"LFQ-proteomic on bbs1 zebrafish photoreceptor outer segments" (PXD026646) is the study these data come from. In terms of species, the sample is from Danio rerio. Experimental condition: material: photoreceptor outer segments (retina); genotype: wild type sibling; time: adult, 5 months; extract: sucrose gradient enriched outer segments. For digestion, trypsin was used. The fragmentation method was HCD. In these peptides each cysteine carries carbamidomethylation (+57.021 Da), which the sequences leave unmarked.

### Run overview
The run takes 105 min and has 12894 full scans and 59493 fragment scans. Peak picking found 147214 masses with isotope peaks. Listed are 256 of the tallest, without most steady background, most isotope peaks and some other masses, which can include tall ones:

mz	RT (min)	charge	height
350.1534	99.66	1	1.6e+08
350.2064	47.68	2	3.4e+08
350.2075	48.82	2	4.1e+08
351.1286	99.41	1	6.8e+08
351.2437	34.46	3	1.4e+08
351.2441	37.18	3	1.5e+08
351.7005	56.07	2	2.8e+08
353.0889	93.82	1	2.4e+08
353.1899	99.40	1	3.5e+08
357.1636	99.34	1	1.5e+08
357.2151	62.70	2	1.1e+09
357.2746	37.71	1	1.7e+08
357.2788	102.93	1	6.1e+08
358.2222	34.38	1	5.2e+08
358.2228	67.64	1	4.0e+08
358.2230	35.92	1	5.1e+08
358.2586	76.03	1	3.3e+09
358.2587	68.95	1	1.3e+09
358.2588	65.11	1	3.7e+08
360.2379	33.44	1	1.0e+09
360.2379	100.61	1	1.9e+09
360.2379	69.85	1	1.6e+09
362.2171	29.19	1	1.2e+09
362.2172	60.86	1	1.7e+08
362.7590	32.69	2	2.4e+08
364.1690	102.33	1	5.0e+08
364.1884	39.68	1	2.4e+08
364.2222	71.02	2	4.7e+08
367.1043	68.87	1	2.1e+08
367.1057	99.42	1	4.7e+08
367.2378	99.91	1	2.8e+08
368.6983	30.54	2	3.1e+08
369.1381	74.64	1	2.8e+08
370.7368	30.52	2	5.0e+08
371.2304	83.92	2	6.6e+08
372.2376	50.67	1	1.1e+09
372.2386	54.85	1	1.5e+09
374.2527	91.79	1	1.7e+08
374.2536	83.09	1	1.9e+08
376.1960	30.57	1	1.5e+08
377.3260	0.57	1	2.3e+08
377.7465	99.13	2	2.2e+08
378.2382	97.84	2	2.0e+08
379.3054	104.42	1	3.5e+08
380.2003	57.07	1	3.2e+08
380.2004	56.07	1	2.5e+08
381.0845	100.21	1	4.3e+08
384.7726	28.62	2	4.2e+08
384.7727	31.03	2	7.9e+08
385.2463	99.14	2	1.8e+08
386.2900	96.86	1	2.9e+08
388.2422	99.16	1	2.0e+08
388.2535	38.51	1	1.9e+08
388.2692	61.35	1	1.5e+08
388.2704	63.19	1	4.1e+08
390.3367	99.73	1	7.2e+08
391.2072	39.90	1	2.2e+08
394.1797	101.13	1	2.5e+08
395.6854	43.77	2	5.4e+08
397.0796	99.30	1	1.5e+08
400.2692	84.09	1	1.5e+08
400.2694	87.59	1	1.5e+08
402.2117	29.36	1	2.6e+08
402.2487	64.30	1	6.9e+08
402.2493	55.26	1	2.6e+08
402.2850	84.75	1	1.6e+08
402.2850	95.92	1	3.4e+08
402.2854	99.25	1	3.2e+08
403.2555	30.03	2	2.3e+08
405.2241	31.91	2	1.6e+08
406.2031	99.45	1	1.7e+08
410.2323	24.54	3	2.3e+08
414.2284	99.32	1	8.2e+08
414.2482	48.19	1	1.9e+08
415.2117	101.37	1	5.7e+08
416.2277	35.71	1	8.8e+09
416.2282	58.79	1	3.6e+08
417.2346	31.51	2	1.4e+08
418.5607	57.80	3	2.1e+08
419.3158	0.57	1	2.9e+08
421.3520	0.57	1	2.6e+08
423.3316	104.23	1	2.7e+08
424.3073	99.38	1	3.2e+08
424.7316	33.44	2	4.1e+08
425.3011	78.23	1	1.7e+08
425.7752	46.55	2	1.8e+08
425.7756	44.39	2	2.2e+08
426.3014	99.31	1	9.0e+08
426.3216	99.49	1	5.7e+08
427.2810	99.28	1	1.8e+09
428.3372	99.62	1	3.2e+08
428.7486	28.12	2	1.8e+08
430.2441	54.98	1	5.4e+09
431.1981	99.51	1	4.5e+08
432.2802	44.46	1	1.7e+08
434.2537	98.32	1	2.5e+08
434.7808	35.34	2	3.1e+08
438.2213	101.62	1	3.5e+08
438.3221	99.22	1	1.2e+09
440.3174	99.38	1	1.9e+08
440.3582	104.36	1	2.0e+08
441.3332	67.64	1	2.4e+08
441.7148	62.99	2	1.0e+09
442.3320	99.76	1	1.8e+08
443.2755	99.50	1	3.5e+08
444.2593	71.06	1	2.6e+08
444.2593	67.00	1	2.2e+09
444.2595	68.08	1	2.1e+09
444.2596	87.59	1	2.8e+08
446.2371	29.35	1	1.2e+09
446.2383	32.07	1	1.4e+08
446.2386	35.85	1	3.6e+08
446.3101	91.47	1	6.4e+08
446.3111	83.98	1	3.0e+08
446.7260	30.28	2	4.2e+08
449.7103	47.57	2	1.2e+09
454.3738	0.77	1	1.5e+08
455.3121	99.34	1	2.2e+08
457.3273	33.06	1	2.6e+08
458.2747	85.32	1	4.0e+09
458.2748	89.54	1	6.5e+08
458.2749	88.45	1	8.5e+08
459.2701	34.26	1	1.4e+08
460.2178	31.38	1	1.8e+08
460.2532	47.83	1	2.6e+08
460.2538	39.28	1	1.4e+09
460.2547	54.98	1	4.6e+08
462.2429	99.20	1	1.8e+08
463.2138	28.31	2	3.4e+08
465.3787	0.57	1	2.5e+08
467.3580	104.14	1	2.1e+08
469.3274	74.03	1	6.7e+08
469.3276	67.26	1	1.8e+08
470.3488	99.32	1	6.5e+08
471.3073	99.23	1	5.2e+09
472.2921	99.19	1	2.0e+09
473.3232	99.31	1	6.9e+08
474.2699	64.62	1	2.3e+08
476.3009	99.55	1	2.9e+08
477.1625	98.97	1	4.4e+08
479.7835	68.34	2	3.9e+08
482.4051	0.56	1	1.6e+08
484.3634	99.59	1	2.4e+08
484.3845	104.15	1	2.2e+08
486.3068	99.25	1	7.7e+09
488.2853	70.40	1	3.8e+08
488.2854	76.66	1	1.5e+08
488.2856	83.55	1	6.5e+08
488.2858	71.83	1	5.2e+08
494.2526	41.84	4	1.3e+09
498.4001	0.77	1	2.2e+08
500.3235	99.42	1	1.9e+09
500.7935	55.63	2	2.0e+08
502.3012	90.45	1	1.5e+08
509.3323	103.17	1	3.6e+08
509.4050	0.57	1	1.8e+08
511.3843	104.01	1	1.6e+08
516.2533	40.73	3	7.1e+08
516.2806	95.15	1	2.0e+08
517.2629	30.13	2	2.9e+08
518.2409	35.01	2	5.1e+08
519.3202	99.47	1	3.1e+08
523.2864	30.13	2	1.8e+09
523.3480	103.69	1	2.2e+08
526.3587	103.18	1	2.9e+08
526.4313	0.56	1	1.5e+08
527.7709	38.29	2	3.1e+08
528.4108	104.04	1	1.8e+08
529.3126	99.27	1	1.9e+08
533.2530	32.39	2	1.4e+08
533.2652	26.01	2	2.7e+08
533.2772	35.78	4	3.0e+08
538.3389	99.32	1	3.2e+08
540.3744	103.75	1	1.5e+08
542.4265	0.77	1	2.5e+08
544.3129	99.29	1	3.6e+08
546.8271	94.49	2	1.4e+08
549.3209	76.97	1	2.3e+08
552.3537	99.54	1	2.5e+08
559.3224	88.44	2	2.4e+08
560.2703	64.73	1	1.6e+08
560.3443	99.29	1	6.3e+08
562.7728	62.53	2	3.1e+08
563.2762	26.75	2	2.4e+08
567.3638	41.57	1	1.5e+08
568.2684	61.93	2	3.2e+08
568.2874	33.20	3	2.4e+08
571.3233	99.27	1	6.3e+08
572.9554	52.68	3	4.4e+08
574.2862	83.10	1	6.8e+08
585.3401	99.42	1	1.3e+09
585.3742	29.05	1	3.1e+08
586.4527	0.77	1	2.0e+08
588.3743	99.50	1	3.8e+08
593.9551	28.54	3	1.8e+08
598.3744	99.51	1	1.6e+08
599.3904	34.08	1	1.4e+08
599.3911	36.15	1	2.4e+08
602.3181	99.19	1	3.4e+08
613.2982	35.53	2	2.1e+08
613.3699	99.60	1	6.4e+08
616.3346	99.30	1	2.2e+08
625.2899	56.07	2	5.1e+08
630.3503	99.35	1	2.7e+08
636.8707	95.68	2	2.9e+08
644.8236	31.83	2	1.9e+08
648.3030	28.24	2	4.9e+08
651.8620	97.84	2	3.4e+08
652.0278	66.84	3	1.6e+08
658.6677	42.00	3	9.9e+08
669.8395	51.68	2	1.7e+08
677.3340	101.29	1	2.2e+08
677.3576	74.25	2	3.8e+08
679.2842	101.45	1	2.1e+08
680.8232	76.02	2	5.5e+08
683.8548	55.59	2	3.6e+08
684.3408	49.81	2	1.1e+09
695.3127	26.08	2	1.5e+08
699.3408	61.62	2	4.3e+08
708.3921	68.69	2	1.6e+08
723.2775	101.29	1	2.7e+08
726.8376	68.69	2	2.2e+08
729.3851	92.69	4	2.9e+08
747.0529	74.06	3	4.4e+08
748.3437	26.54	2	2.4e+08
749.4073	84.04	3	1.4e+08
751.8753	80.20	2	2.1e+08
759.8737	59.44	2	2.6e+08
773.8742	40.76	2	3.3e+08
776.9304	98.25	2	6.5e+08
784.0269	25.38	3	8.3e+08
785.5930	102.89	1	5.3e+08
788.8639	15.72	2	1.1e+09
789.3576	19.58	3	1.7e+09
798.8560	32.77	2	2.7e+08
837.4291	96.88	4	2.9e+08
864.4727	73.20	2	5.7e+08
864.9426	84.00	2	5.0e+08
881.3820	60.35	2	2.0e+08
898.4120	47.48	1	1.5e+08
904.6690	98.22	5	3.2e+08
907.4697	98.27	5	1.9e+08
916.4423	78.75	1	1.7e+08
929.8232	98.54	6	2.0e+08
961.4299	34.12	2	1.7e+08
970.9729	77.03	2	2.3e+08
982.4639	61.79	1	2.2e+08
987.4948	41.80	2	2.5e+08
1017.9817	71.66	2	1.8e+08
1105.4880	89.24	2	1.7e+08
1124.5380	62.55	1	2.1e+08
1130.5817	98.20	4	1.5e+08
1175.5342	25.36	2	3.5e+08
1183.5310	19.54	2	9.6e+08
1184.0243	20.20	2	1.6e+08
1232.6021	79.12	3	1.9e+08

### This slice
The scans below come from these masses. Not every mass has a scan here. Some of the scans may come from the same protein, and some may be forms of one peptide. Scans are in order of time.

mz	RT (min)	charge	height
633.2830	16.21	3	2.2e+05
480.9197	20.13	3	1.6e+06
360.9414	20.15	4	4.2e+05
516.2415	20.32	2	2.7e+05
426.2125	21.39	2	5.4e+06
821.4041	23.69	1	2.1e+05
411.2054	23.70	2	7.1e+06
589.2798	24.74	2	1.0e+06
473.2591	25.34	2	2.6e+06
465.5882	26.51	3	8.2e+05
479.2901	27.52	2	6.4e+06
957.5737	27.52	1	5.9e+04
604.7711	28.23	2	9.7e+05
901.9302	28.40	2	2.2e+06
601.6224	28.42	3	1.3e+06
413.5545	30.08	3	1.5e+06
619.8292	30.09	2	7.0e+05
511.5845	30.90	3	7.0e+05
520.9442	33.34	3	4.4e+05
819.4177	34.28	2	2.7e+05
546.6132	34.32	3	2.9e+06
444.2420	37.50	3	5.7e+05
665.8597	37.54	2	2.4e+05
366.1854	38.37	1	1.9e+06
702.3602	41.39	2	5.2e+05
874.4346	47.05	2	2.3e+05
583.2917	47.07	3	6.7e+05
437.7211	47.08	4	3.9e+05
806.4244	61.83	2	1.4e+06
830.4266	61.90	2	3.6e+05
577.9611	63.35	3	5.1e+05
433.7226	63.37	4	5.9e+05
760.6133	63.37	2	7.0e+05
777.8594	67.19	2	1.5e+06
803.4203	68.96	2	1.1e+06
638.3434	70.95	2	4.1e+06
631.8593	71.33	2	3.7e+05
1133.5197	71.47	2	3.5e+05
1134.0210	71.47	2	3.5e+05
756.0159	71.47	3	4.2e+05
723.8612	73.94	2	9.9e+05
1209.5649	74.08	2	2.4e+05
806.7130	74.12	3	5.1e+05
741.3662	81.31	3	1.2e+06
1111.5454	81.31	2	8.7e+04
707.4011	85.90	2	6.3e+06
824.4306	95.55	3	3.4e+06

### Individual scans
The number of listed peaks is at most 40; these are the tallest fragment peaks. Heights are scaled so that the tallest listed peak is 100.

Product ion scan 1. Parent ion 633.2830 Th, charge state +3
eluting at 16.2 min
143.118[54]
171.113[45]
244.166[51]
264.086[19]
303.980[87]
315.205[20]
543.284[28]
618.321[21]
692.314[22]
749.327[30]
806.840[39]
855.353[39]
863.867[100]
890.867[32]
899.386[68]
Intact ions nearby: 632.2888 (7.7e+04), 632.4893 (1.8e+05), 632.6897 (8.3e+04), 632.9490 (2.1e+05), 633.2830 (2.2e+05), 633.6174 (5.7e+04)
Top hit: VANDDAANHNQETSDAPK as its M+1 isotope
P(correct): 90%
Next best: n/a
Labelled peaks: a2 = 143.118, b2 = 171.113, y2 = 244.166, y3 = 315.205, y6 = 618.321, y14^2 = 749.327, y15^2 = 806.840, y16-NH3^2 = 855.353, y16^2 = 863.867, y17-NH3^2 = 890.867, y17^2 = 899.386

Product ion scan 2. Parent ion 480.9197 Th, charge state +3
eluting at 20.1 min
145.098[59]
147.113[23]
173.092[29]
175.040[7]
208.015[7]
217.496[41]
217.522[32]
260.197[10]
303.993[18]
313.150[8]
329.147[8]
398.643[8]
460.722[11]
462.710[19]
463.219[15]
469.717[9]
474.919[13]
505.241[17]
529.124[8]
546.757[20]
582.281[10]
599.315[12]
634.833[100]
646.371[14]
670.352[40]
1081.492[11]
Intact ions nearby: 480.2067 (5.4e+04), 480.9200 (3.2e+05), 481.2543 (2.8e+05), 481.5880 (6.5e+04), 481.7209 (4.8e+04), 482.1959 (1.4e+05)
Top hit: TAAEREHEVSALK
P(correct): 99%
Next best: n/a
Labelled peaks: a2 = 145.098, y1 = 147.113, b2 = 173.092, y2 = 260.197, b8^2 = 462.710, parent-H2O^3 = 474.919, b10-H2O^2 = 546.757, b11-H2O^2 = 582.281, y10^2 = 599.315, y11^2 = 634.833, y6 = 646.371, y12^2 = 670.352

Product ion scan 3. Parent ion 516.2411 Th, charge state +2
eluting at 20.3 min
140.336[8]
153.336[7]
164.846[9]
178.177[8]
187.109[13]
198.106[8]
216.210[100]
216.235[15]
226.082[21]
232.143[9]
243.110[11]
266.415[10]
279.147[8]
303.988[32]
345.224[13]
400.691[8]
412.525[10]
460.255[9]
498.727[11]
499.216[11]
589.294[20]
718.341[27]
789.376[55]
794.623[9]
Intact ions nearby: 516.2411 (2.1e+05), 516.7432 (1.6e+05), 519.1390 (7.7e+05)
Top hit: NQAEEDLGR
P(correct): 99%
Next best: n/a
Labelled peaks: b2-NH3 = 226.082, y2 = 232.143, b2 = 243.110, y3 = 345.224, y4 = 460.255, y5 = 589.294, y6 = 718.341, y7 = 789.376

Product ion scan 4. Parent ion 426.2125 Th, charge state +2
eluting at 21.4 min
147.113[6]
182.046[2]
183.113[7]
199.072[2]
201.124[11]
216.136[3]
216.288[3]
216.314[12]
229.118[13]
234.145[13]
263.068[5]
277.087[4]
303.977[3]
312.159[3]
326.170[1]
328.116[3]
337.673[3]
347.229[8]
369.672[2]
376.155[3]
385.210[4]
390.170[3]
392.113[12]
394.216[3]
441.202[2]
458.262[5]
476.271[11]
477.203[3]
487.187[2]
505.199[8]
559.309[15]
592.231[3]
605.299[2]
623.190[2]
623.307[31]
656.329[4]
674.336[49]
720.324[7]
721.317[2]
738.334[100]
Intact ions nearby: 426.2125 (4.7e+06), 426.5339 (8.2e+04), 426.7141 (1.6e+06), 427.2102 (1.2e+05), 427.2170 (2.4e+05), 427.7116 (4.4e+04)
Top hit: IDM[Oxidation]EISK
P(correct): 65%
Next best: IDM[Oxidation]ELSK 35%
These differ only by I and L, which have the same mass.
Labelled peaks (first sequence): y1 = 147.113, a2 = 201.124, y2-H2O = 216.136, b2 = 229.118, y2 = 234.145, internal DM[Oxidation] = 263.068, internal M[Oxidation]E = 277.087, y5^2 = 312.159, y6-CH4SO^2 = 337.673, y3 = 347.229, y6^2 = 369.672, b3 = 376.155, internal M[Oxidation]EI = 390.170, internal DM[Oxidation]E = 392.113, parent-CH4SO^2 = 394.216, y4-H2O = 458.262, y4 = 476.271, a4 = 477.203, b4-H2O = 487.187, b4 = 505.199, y5-CH4SO = 559.309, y5-H2O = 605.299, y5 = 623.307, y6-CH4SO = 674.336, y6-H2O = 720.324, y6 = 738.334

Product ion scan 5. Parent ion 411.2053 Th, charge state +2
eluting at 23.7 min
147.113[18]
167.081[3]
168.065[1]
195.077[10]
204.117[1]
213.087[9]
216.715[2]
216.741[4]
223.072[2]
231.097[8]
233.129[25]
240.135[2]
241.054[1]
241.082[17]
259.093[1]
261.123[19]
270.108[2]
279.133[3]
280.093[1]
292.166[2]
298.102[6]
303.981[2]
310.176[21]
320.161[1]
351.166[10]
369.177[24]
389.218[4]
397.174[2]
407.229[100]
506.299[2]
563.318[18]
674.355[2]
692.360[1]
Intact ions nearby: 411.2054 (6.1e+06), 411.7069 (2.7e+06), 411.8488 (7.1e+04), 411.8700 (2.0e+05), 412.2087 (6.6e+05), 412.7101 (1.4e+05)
Top hit: EEGVPYK
P(correct): 99%
Next best: n/a
Labelled peaks: y1 = 147.113, a2 = 231.097, internal PY-CO = 233.129, b2-H2O = 241.082, b2 = 259.093, internal PY = 261.123, y2-H2O = 292.166, b3-H2O = 298.102, y2 = 310.176, y3-H2O = 389.218, b4-H2O = 397.174, y3 = 407.229, y4 = 506.299, y5 = 563.318, y6-H2O = 674.355, y6 = 692.360

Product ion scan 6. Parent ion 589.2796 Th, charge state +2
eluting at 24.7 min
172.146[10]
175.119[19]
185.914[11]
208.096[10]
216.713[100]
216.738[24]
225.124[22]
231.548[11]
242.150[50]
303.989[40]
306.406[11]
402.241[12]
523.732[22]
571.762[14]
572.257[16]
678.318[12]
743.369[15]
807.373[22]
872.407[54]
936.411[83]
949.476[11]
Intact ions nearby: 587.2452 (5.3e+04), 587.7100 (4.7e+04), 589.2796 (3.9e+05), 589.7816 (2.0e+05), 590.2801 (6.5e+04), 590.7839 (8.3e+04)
Top hit: LQEEM[Oxidation]ENLR
P(correct): 99%
Next best: n/a
Labelled peaks: y1 = 175.119, b2-NH3 = 225.124, b2 = 242.150, y3 = 402.241, y8-H2O^2 = 523.732, y5 = 678.318, y6-CH4SO = 743.369, y6 = 807.373, y7-CH4SO = 872.407, y7 = 936.411

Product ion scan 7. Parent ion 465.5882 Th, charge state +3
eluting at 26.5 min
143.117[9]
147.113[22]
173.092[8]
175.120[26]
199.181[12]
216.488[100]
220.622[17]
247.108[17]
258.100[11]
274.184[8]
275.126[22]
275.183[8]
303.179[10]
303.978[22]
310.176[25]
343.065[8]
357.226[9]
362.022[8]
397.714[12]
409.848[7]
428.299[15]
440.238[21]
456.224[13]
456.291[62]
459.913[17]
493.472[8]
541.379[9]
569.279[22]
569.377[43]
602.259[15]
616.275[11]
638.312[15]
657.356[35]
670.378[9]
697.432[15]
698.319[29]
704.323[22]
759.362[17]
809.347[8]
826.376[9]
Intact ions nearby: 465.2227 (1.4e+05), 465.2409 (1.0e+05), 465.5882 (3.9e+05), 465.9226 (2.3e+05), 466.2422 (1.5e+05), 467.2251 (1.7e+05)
Top hit: RLSVLQEEHQR
P(correct): 99%
Next best: n/a
Labelled peaks: y1 = 175.120, y3^2 = 220.622, y2 = 303.179, b3 = 357.226, a4 = 428.299, y3 = 440.238, b4 = 456.291, parent-NH3^3 = 459.913, a5 = 541.379, y4 = 569.279, b5 = 569.377, b6 = 697.432, y5 = 698.319, y6-NH3 = 809.347, y6 = 826.376

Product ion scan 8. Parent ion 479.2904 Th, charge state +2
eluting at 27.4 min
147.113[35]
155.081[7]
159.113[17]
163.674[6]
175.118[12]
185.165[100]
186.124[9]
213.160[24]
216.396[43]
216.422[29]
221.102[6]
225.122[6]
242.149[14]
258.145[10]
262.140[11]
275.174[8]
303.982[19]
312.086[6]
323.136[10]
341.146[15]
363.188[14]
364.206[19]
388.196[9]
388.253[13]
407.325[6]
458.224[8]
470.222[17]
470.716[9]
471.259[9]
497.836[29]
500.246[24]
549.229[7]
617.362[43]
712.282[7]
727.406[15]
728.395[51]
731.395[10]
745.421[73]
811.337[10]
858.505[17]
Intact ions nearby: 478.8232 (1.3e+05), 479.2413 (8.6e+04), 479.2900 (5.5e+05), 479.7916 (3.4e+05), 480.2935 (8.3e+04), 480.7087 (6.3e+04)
Top hit: VLQTQLQK
P(correct): 99%
Next best: n/a
Labelled peaks: y1 = 147.113, a2 = 185.165, b2 = 213.160, internal LQ = 242.149, y2-NH3 = 258.145, y2 = 275.174, y6-H2O^2 = 364.206, y3 = 388.253, internal LQTQ = 471.259, y5 = 617.362, y6-H2O = 727.406, y6-NH3 = 728.395, y6 = 745.421, y7 = 858.505

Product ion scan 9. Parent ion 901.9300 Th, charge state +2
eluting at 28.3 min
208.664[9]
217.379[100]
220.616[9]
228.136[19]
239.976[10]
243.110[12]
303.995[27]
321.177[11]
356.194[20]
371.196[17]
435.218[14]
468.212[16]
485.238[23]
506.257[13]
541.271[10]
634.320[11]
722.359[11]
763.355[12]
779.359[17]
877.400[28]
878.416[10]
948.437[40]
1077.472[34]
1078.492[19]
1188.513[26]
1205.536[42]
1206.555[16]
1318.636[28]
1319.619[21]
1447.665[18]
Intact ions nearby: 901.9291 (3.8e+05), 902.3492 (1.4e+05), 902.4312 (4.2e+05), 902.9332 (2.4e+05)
Top hit: LNQELQEANEQANSSK
P(correct): 99%
Next best: n/a
Labelled peaks: b2 = 228.136, internal NQ = 243.110, y3 = 321.177, b3 = 356.194, y4 = 435.218, b4-NH3 = 468.212, b4 = 485.238, y5 = 506.257, y6 = 634.320, y7 = 763.355, y14-H2O^2 = 779.359, y8 = 877.400, y9 = 948.437, y10 = 1077.472, y11-NH3 = 1188.513, y11 = 1205.536, y12 = 1318.636, y13 = 1447.665

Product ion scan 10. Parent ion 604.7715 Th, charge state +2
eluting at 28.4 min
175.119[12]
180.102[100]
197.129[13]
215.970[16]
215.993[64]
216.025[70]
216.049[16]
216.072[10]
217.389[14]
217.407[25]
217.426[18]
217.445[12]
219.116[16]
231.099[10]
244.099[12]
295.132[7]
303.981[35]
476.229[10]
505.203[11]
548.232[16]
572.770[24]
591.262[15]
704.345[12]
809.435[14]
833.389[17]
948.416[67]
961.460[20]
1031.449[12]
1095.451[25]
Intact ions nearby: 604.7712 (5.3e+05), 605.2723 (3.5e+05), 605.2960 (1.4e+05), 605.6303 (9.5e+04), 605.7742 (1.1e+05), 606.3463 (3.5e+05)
Top hit: IM[Oxidation]DEIDEEAK
P(correct): 99%
Next best: n/a
Labelled peaks: b2-CH4SO = 197.129, y9^2 = 548.232, parent-CH4SO^2 = 572.770, y5 = 591.262, y6 = 704.345, y7 = 833.389, y8 = 948.416, y9-CH4SO = 1031.449, y9 = 1095.451

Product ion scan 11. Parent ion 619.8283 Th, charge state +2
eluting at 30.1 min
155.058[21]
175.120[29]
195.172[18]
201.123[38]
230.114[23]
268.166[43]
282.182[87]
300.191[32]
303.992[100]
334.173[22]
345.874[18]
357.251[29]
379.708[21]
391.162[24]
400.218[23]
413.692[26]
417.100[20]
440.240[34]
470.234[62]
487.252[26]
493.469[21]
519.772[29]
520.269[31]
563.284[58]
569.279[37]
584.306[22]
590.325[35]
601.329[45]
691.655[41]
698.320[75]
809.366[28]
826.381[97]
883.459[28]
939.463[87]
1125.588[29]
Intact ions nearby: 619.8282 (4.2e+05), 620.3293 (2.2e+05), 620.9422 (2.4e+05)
Relative to scan 7, this peptide measures about 156.10 Da lighter. Recurring here: scan 7's y1, y3, y4, y5 and y6. Shifted by that mass: that scan's b3 to 201.123 (b2 here), b4 to 300.191 (b3 here).
Top hit: LSVLQEEHQR
P(correct): 99%
Next best: n/a
Labelled peaks: y1 = 175.120, b2 = 201.123, b3-H2O = 282.182, b3 = 300.191, y6^2 = 413.692, y3 = 440.240, y7^2 = 470.234, y8^2 = 519.772, y8^2 13C = 520.269, y9^2 = 563.284, y4 = 569.279, y5 = 698.320, y6 = 826.381, y7 = 939.463

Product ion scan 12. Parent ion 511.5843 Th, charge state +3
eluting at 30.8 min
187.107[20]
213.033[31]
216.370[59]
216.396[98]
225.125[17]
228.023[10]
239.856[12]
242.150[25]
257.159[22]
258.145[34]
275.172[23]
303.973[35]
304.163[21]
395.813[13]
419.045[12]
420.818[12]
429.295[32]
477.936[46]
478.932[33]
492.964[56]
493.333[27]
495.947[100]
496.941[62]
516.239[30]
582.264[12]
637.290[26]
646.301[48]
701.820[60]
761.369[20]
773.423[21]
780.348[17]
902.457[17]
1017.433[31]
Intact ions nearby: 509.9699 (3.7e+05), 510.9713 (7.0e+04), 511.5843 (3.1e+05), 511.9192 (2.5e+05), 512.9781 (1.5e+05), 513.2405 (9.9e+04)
Top hit: LQEEMENLRDQK
P(correct): 90%
Next best: n/a
Labelled peaks: b2-NH3 = 225.125, b2 = 242.150, y2-H2O = 257.159, y2-NH3 = 258.145, y2 = 275.172, y10-H2O^2 = 637.290, y10^2 = 646.301, y11-NH3^2 = 701.820, y6 = 773.423, y7 = 902.457

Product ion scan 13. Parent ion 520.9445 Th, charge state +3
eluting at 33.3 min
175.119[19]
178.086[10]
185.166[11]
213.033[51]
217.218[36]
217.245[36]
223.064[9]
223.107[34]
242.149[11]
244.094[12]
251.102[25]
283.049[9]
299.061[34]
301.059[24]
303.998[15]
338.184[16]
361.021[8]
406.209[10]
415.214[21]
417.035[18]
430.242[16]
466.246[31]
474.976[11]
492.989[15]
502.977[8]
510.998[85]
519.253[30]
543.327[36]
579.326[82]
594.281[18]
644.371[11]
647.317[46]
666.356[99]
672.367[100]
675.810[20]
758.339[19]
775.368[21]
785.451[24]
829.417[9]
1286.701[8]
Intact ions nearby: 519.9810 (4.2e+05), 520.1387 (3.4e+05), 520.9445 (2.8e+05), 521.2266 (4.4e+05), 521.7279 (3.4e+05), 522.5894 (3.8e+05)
Top hit: RSVSLELQQSQER as its M+1 isotope
P(correct): 99%
Next best: n/a
Labelled peaks: y1 = 175.119, b4 = 430.242, y4 = 519.253, b5 = 543.327, a6 = 644.371, y5 = 647.317, b6 = 672.367, y6-NH3 = 758.339, y6 = 775.368, b7 = 785.451

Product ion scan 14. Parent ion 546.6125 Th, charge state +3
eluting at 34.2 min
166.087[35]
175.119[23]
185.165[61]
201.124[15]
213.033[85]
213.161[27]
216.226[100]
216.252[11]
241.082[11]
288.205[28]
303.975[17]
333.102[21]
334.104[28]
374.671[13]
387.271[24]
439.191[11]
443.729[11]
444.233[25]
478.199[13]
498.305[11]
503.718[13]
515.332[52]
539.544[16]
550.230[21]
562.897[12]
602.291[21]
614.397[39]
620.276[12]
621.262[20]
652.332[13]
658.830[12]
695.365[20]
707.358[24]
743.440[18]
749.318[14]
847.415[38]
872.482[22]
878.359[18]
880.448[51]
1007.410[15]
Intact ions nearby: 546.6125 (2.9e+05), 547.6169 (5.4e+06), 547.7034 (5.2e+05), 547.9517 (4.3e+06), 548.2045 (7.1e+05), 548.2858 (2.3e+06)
Top hit: QETHAAQEEVQVLR
P(correct): 99%
Next best: n/a
Labelled peaks: y1 = 175.119, b2-NH3 = 241.082, y2 = 288.205, b7-H2O^2 = 374.671, y3 = 387.271, b8-H2O^2 = 439.191, b4-H2O = 478.199, y4-NH3 = 498.305, b9-H2O^2 = 503.718, y4 = 515.332, b5-NH3 = 550.230, y5 = 614.397, b6-H2O = 620.276, b6-NH3 = 621.262, y6 = 743.440, b7-NH3 = 749.318, y7 = 872.482, b8-NH3 = 878.359, b9-NH3 = 1007.410

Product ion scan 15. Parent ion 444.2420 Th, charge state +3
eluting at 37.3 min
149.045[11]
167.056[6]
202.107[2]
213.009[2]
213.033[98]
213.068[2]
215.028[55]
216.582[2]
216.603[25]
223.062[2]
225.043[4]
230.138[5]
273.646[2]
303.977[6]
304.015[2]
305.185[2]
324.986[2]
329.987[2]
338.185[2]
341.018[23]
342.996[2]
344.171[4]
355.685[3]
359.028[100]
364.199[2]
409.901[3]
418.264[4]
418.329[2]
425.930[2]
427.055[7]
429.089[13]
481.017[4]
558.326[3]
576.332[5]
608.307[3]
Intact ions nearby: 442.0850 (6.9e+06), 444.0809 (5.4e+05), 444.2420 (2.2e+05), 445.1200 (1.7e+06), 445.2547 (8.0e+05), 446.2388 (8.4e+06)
Top hit: VTHVNGFGTITGK
P(correct): 90%
Next best: n/a
Labelled peaks: y3 = 305.185, b3 = 338.185, y4 = 418.264, y6-H2O = 558.326, y6 = 576.332, b6 = 608.307

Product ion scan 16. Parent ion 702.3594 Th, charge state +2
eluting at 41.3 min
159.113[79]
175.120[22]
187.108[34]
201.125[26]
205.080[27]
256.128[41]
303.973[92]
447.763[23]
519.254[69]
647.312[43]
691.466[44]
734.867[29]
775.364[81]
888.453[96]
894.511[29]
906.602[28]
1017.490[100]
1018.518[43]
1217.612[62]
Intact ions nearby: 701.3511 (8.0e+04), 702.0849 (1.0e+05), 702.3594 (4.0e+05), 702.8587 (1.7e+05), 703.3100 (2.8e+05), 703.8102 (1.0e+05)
Top hit: SVSLELQQSQER
P(correct): 99%
Next best: n/a
Labelled peaks: a2 = 159.113, y1 = 175.120, b2 = 187.108, internal SL = 201.125, b3-H2O = 256.128, y4 = 519.254, y5 = 647.312, y6 = 775.364, y7 = 888.453, y8 = 1017.490, y10 = 1217.612

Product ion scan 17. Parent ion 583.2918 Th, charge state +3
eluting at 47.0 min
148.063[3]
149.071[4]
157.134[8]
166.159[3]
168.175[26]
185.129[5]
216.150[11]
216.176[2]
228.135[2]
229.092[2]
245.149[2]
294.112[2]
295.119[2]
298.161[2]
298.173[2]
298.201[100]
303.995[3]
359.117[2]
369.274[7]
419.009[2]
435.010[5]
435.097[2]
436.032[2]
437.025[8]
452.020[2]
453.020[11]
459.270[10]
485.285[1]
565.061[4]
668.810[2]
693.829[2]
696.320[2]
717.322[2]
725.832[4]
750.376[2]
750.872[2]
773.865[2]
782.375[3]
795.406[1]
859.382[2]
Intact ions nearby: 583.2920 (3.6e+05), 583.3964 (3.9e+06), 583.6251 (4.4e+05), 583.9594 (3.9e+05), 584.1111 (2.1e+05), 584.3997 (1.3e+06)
Top hit: ALLNNSYLYHM[Oxidation]AHGK
P(correct): 90%
Next best: n/a
Labelled peaks: a2 = 157.134, b2 = 185.129, b11^2 = 668.810, y12-CH4SO^2 = 693.829, y6 = 696.320, y12-NH3^2 = 717.322, y12^2 = 725.832, y13-CH4SO^2 = 750.376, y13-CH4SO^2 13C = 750.872, y13-NH3^2 = 773.865, y13^2 = 782.375, y7 = 859.382

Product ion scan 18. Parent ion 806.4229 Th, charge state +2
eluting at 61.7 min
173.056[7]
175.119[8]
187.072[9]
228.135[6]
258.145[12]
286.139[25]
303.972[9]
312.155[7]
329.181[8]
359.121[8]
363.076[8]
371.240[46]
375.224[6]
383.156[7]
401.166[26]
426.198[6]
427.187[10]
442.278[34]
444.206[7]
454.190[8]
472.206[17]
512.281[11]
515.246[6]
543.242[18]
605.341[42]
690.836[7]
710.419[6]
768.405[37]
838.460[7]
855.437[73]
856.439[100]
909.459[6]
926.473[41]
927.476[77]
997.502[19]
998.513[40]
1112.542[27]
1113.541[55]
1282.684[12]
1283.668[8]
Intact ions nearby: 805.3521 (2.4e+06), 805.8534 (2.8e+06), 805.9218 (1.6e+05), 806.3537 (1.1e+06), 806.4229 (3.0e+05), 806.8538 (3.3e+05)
Top hit: GGLTSDEIQVVHLDK as its M+1 isotope
P(correct): 50%
Next best: anything else 50%
Labelled peaks: b3 = 228.135, b4 = 329.181, y3 = 375.224, y4 = 512.281, y6 = 710.419, y14-H2O^2 = 768.405, y11 = 1282.684

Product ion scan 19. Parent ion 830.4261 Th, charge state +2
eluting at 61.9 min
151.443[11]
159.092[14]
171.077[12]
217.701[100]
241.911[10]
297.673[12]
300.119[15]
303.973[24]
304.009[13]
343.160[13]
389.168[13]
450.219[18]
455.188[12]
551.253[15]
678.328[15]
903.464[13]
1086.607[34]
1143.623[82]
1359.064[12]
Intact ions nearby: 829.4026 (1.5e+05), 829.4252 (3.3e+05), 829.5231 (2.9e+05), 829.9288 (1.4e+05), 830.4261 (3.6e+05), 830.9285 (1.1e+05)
Top hit: TSEAQGPVIVDITSDK
P(correct): 90%
Next best: n/a
Labelled peaks: b2-H2O = 171.077, b3-H2O = 300.119, b4 = 389.168, y4 = 450.219, y6 = 678.328, y10 = 1086.607, y11 = 1143.623

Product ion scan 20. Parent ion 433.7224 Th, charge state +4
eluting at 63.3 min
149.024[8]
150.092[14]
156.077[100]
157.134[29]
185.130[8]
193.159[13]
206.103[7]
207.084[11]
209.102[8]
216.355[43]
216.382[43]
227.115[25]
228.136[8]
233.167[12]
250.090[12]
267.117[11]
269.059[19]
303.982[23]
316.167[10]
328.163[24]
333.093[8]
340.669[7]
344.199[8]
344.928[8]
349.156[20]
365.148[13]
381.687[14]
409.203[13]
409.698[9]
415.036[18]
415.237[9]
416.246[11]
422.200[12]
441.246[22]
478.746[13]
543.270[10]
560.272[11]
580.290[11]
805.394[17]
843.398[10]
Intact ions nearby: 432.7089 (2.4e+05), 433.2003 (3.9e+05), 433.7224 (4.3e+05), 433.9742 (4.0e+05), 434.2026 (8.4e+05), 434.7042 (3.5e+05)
Top hit: ALLNNSYLYHMAHGK
P(correct): 90%
Next best: n/a
Labelled peaks: a2 = 157.134, b2 = 185.130, y6^2 = 340.669, y7^2 = 422.200, y8^2 = 478.746, y5 = 543.270, y9^2 = 560.272, y7 = 843.398

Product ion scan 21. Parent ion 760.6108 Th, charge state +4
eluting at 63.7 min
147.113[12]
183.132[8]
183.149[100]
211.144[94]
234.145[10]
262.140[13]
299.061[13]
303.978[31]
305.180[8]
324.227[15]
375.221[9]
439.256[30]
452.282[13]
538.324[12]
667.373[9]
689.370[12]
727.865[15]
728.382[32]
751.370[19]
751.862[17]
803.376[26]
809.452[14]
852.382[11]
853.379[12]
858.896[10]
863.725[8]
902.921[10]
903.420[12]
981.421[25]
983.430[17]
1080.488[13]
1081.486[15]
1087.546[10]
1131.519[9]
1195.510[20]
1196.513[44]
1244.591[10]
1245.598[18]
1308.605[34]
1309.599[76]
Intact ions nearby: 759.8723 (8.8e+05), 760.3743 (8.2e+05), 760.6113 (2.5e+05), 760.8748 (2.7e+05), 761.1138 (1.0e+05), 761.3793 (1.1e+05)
Top hit: IPLQPPYYDM[Oxidation]AQSESTAFTDKPNSGHK as its M+1 isotope
P(correct): 90%
Next best: n/a
Labelled peaks: y1 = 147.113, a2 = 183.149, b2 = 211.144, b3 = 324.227, b4 = 452.282, y15^2 = 803.376, b7 = 809.452, y16-NH3^2 = 858.896, y17^2 = 902.921, y17^2 13C = 903.420, b9 = 1087.546

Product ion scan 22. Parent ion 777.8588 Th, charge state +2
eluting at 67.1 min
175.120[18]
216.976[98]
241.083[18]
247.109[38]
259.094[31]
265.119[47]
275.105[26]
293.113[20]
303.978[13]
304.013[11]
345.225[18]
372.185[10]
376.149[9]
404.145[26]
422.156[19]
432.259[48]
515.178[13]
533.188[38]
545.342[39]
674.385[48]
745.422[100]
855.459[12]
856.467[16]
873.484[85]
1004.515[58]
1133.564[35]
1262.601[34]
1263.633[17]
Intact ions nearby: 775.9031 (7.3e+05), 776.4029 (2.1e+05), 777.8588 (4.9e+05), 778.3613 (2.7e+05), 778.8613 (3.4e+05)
Top hit: EYEEMQAELSGLR
P(correct): 99%
Next best: n/a
Labelled peaks: y1 = 175.120, internal EE-H2O = 241.083, internal EE = 259.094, a2 = 265.119, b2-H2O = 275.105, b2 = 293.113, y3 = 345.225, b3-H2O = 404.145, b3 = 422.156, y4 = 432.259, b4-H2O = 533.188, y5 = 545.342, y6 = 674.385, y7 = 745.422, y8 = 873.484, y9 = 1004.515, y10 = 1133.564, y11 = 1262.601

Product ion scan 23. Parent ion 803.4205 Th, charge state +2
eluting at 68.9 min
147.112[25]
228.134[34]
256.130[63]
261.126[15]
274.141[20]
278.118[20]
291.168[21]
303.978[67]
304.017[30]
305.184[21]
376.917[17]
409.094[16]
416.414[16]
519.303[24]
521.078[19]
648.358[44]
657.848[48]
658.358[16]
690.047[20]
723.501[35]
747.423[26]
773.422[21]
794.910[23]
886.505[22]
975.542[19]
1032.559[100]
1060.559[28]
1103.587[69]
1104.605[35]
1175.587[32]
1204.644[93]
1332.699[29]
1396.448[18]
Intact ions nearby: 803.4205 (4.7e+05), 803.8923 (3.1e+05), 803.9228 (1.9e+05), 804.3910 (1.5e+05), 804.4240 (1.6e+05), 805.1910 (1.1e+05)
Top hit: SSVQTAGDLVETLGTK
P(correct): 99%
Next best: n/a
Labelled peaks: y1 = 147.112, internal VQ = 228.134, b3-H2O = 256.130, b3 = 274.141, y3 = 305.184, y6 = 648.358, y13-H2O^2 = 657.848, y7 = 747.423, parent-NH3^2 = 794.910, y9 = 975.542, y10 = 1032.559, y11 = 1103.587, y12 = 1204.644, y13 = 1332.699
Probably mixed in: GNLM[Oxidation]DSSIEQDLIR (2+), giving y6 = 773.422, y7 = 886.505, y9 = 1060.559, y10 = 1175.587

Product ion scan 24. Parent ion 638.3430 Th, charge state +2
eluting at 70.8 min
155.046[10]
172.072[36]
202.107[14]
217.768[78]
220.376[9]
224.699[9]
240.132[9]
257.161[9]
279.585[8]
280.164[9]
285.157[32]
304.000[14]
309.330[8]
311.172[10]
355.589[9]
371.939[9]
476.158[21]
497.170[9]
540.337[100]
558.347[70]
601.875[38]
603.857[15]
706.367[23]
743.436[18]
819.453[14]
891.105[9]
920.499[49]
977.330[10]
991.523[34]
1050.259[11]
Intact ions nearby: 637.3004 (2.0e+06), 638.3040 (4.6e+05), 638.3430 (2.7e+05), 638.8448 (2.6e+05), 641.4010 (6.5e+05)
Top hit: GNLATLTSELEK
P(correct): 90%
Next best: n/a
Labelled peaks: b2-NH3 = 155.046, b2 = 172.072, a3 = 257.161, b3 = 285.157, y6 = 706.367, y7 = 819.453, y8 = 920.499, y9 = 991.523

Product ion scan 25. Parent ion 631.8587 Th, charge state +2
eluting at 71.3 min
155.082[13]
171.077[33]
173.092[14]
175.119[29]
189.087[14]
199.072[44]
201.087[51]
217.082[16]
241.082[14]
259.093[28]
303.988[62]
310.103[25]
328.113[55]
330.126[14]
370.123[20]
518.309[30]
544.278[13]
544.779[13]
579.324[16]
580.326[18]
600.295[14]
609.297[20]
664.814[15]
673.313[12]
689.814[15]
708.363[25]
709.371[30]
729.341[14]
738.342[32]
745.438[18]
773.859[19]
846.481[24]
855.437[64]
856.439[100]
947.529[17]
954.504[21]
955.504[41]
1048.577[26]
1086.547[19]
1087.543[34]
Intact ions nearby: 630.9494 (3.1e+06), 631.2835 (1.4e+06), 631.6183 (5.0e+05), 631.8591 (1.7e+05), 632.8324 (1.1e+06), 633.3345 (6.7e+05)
Top hit: LTTTTNLPFVR
P(correct): 90%
Next best: n/a
Labelled peaks: y1 = 175.119, y4 = 518.309, y6 = 745.438, y7 = 846.481, y8 = 947.529, y9 = 1048.577
Probably mixed in: ESEAEEEMVFEEFKR (3+), giving b2 = 217.082, y4 = 579.324, y5 = 708.363, y6 = 855.437, y7 = 954.504

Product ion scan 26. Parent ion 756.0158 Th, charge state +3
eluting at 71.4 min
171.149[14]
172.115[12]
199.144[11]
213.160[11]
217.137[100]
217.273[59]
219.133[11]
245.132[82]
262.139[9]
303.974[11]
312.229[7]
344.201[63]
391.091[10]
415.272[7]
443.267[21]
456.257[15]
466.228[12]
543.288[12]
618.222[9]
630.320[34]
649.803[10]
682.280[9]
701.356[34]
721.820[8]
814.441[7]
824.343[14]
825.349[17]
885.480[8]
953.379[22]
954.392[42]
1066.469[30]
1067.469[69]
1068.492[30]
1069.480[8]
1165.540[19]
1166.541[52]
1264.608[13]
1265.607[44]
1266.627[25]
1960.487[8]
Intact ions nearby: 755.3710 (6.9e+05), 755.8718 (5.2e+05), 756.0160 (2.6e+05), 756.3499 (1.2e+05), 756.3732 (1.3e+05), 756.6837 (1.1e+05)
Top hit: DCDVQYAELDTAALASSPSPR
P(correct): 90%
Next best: n/a
Labelled peaks: b3 = 391.091, y4 = 456.257, y5 = 543.288, b5 = 618.222, y6 = 630.320, y7 = 701.356, y8 = 814.441, y9 = 885.480

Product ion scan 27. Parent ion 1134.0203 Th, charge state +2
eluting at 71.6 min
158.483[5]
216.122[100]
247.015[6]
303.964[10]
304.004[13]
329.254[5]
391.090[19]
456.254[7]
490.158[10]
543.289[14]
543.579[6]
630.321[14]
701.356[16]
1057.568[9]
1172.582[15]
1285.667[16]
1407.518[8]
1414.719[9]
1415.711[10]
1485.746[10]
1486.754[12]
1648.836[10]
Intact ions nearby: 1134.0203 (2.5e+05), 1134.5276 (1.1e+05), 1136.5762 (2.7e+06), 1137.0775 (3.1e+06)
Top hit: DCDVQYAELDTAALASSPSPR as its M+1 isotope
P(correct): 99%
Next best: n/a
Labelled peaks: b3 = 391.090, y4 = 456.254, b4 = 490.158, y5 = 543.289, y6 = 630.321, y7 = 701.356, y11 = 1057.568, y12 = 1172.582, y13 = 1285.667, y14 = 1414.719, y14 13C = 1415.711, y15 = 1485.746, y15 13C = 1486.754, y16 = 1648.836

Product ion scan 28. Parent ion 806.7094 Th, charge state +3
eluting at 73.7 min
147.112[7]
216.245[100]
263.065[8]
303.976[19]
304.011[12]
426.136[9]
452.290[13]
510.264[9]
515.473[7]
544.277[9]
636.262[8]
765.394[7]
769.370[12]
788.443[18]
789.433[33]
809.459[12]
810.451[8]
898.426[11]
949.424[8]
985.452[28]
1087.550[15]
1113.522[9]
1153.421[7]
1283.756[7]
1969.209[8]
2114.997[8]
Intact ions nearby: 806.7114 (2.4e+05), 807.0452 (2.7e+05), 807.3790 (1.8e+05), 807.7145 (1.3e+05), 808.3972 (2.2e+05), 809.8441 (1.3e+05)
Top hit: IPLQPPYYDM[Oxidation]AQSESTAFTDK
P(correct): 90%
Next best: n/a
Labelled peaks: y1 = 147.112, internal YDM[Oxidation] = 426.136, b4 = 452.290, y4 = 510.264, y7 = 769.370, b7 = 809.459, y8 = 898.426, y9 = 985.452, b9 = 1087.550, y10 = 1113.522

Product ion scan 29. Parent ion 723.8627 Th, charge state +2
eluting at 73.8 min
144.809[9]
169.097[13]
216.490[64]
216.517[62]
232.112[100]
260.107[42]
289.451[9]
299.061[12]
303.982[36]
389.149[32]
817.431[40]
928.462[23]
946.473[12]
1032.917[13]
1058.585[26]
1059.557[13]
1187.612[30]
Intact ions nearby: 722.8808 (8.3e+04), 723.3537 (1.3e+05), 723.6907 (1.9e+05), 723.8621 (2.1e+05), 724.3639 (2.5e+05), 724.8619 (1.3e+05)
Top hit: CVELQGLLEEEK
P(correct): 80%
Next best: anything else 20%
Labelled peaks: a2 = 232.112, b2 = 260.107, b3 = 389.149, y7 = 817.431, y8-NH3 = 928.462, y9 = 1058.585, y10 = 1187.612

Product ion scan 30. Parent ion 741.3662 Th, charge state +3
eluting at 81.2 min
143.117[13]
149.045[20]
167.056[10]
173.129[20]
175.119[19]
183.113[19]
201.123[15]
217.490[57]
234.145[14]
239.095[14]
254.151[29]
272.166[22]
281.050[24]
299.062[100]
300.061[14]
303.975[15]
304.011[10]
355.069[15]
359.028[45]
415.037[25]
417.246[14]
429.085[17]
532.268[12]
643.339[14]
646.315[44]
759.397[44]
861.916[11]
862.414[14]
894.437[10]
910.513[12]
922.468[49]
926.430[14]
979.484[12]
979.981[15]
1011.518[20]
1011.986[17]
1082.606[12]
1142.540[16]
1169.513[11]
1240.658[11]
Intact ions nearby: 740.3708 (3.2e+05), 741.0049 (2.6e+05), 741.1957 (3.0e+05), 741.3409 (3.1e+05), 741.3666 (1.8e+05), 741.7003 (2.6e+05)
Top hit: VTAVEFLGHVGGM[Oxidation]GIDM[Oxidation]EISK
P(correct): 90%
Next best: n/a
Labelled peaks: a2 = 173.129, b2-H2O = 183.113, b2 = 201.123, y2 = 234.145, b3-H2O = 254.151, y16^2 = 861.916, y16^2 13C = 862.414, y17-CH4SO^2 = 894.437, y17^2 = 926.430, y11 = 1169.513
Probably mixed in: ASEYQLNDSAGYYLNDLER (3+), giving y1 = 175.119, y3 = 417.246, y4 = 532.268, y5 = 646.315, y6 = 759.397, y7 = 922.468, y9 = 1142.540

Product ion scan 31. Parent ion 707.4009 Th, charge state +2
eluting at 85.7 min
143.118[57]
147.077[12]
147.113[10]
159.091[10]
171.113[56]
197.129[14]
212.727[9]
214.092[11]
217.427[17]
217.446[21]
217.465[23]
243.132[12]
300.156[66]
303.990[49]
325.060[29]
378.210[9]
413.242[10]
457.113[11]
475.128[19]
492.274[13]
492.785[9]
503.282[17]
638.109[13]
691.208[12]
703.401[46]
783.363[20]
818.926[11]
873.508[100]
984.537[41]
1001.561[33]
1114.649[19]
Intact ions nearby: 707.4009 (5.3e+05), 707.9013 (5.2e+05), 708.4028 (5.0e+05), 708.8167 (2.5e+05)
Top hit: GIEIQGISLNLEK
P(correct): 99%
Next best: n/a
Labelled peaks: a2 = 143.118, y1 = 147.113, b2 = 171.113, b3 = 300.156, b4 = 413.242, y9-H2O^2 = 492.274, y4 = 503.282, y6 = 703.401, y8 = 873.508, y9-NH3 = 984.537, y9 = 1001.561, y10 = 1114.649

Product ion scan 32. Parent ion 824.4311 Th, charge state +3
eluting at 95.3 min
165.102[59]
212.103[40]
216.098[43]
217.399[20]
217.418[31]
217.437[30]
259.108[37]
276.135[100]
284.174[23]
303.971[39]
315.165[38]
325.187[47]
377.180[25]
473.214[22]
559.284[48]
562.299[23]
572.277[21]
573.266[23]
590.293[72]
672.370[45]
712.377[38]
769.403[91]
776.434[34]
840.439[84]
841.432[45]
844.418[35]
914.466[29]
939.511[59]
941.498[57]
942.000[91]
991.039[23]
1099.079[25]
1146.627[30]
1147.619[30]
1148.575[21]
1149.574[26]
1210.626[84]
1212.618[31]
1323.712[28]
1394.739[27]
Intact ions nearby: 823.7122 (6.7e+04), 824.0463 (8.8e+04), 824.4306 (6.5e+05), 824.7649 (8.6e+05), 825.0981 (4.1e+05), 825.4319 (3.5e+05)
Top hit: FQTNVPNIYAIGDVVAGPM[Oxidation]LAHK
P(correct): 99%
Next best: n/a
Labelled peaks: internal PN = 212.103, internal TN = 216.098, b2-NH3 = 259.108, b2 = 276.135, y2 = 284.174, internal TNV = 315.165, internal PNI = 325.187, b3 = 377.180, b4-H2O = 473.214, internal PNIYA = 559.284, a5 = 562.299, b5-H2O = 572.277, b5-NH3 = 573.266, b5 = 590.293, internal PNIYAI = 672.370, y6 = 712.377, y7 = 769.403, y8 = 840.439, b8 = 914.466, y9 = 939.511, y18^2 = 941.498, y18^2 13C = 942.000, y19^2 = 991.039, y12-CH4SO = 1146.627, b10 = 1148.575, b10 13C = 1149.574, y12 = 1210.626, y13 = 1323.712, y14 = 1394.739

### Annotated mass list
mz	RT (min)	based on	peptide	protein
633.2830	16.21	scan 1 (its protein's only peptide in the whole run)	VANDDAANHNQETSDAPK as its M+1 isotope	bin1b (rests on one peptide)
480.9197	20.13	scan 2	TAAEREHEVSALK	slmapb
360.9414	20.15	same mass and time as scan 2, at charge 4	TAAEREHEVSALK	slmapb
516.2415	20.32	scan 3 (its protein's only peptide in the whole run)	NQAEEDLGR	bin1b (rests on one peptide)
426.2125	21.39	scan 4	IDM[Oxidation]EISK (I or L uncertain)	dldh
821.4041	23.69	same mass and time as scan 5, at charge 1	EEGVPYK	dldh
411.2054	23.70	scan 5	EEGVPYK	dldh
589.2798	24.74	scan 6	LQEEM[Oxidation]ENLR	slmapb
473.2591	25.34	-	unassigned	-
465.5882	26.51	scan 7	RLSVLQEEHQR	slmapb
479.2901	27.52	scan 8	VLQTQLQK	slmapb
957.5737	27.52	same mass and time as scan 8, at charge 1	VLQTQLQK	slmapb
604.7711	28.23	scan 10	IM[Oxidation]DEIDEEAK	coa3a
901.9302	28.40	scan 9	LNQELQEANEQANSSK	slmapb
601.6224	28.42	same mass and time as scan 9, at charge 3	LNQELQEANEQANSSK	slmapb
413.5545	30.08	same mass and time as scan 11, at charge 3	LSVLQEEHQR	slmapb
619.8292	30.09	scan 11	LSVLQEEHQR	slmapb
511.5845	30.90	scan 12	LQEEMENLRDQK	slmapb
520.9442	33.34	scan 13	RSVSLELQQSQER as its M+1 isotope	slmapb
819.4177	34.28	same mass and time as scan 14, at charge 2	QETHAAQEEVQVLR	slmapb
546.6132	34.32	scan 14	QETHAAQEEVQVLR	slmapb
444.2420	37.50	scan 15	VTHVNGFGTITGK	dldh
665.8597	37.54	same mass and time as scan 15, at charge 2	VTHVNGFGTITGK	dldh
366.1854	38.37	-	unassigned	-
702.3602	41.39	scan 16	SVSLELQQSQER	slmapb
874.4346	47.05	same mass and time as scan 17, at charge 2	ALLNNSYLYHM[Oxidation]AHGK	dldh
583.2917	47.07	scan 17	ALLNNSYLYHM[Oxidation]AHGK	dldh
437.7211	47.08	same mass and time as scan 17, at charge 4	ALLNNSYLYHM[Oxidation]AHGK	dldh
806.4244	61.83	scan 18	GGLTSDEIQVVHLDK as its M+1 isotope (uncertain)	nectin1b, if the peptide is right
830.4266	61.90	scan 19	TSEAQGPVIVDITSDK	map1b
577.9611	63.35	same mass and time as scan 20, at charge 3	ALLNNSYLYHMAHGK	dldh
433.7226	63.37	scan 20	ALLNNSYLYHMAHGK	dldh
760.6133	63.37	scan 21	IPLQPPYYDM[Oxidation]AQSESTAFTDKPNSGHK as its M+1 isotope	nectin1b
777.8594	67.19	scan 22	EYEEMQAELSGLR	slmapb
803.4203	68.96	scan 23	SSVQTAGDLVETLGTK	nectin1b
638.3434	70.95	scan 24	GNLATLTSELEK	slmapb
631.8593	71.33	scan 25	LTTTTNLPFVR	map1b
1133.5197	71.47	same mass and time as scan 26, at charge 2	DCDVQYAELDTAALASSPSPR	nectin1b
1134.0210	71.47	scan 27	DCDVQYAELDTAALASSPSPR as its M+1 isotope	nectin1b
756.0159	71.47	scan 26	DCDVQYAELDTAALASSPSPR	nectin1b
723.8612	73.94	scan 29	CVELQGLLEEEK (uncertain)	slmapb, if the peptide is right
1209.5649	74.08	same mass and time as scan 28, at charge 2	IPLQPPYYDM[Oxidation]AQSESTAFTDK	nectin1b
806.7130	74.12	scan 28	IPLQPPYYDM[Oxidation]AQSESTAFTDK	nectin1b
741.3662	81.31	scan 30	VTAVEFLGHVGGM[Oxidation]GIDM[Oxidation]EISK	dldh
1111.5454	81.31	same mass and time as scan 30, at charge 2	VTAVEFLGHVGGM[Oxidation]GIDM[Oxidation]EISK	dldh
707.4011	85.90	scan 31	GIEIQGISLNLEK	dldh
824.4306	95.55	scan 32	FQTNVPNIYAIGDVVAGPM[Oxidation]LAHK	dldh

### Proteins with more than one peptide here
- Scans 1 and 3: 2 peptides of Myc box-dependent-interacting protein 1b isoform X2 (bin1b, A0A8M3B064). These scans cover residues 214-222 and 286-303 of its 565 residues.
- Scans 2, 6, 7, 8, 9, 11, 12, 13, 14, 16, 22 and 24: 12 peptides of Sarcolemma associated protein (slmapb, Q7ZVP6). These scans cover residues 37-52, 82-101, 110-123, 129-153, 277-287, 305-317 and 328-340 of its 376 residues. Scan 29 may belong here too.
- Scans 4, 5, 15, 17, 20, 30, 31 and 32: 7 peptides of Dihydrolipoyl dehydrogenase (dldh, Q803L1). These scans cover residues 89-103, 109-121, 146-158, 237-257, 341-363 and 409-415 of its 507 residues.
- Scans 19 and 25: 2 peptides of Microtubule-associated protein 1B (map1b, B2ZZ14). These scans cover residues 1108-1118 and 1193-1208 of its 2033 residues.
- Scans 21, 23, 26, 27 and 28: 4 peptides of Nectin 1b isoform X10 (nectin1b, A0AC58HTH8). These scans cover residues 427-490 of its 498 residues. Scan 18 may belong here too.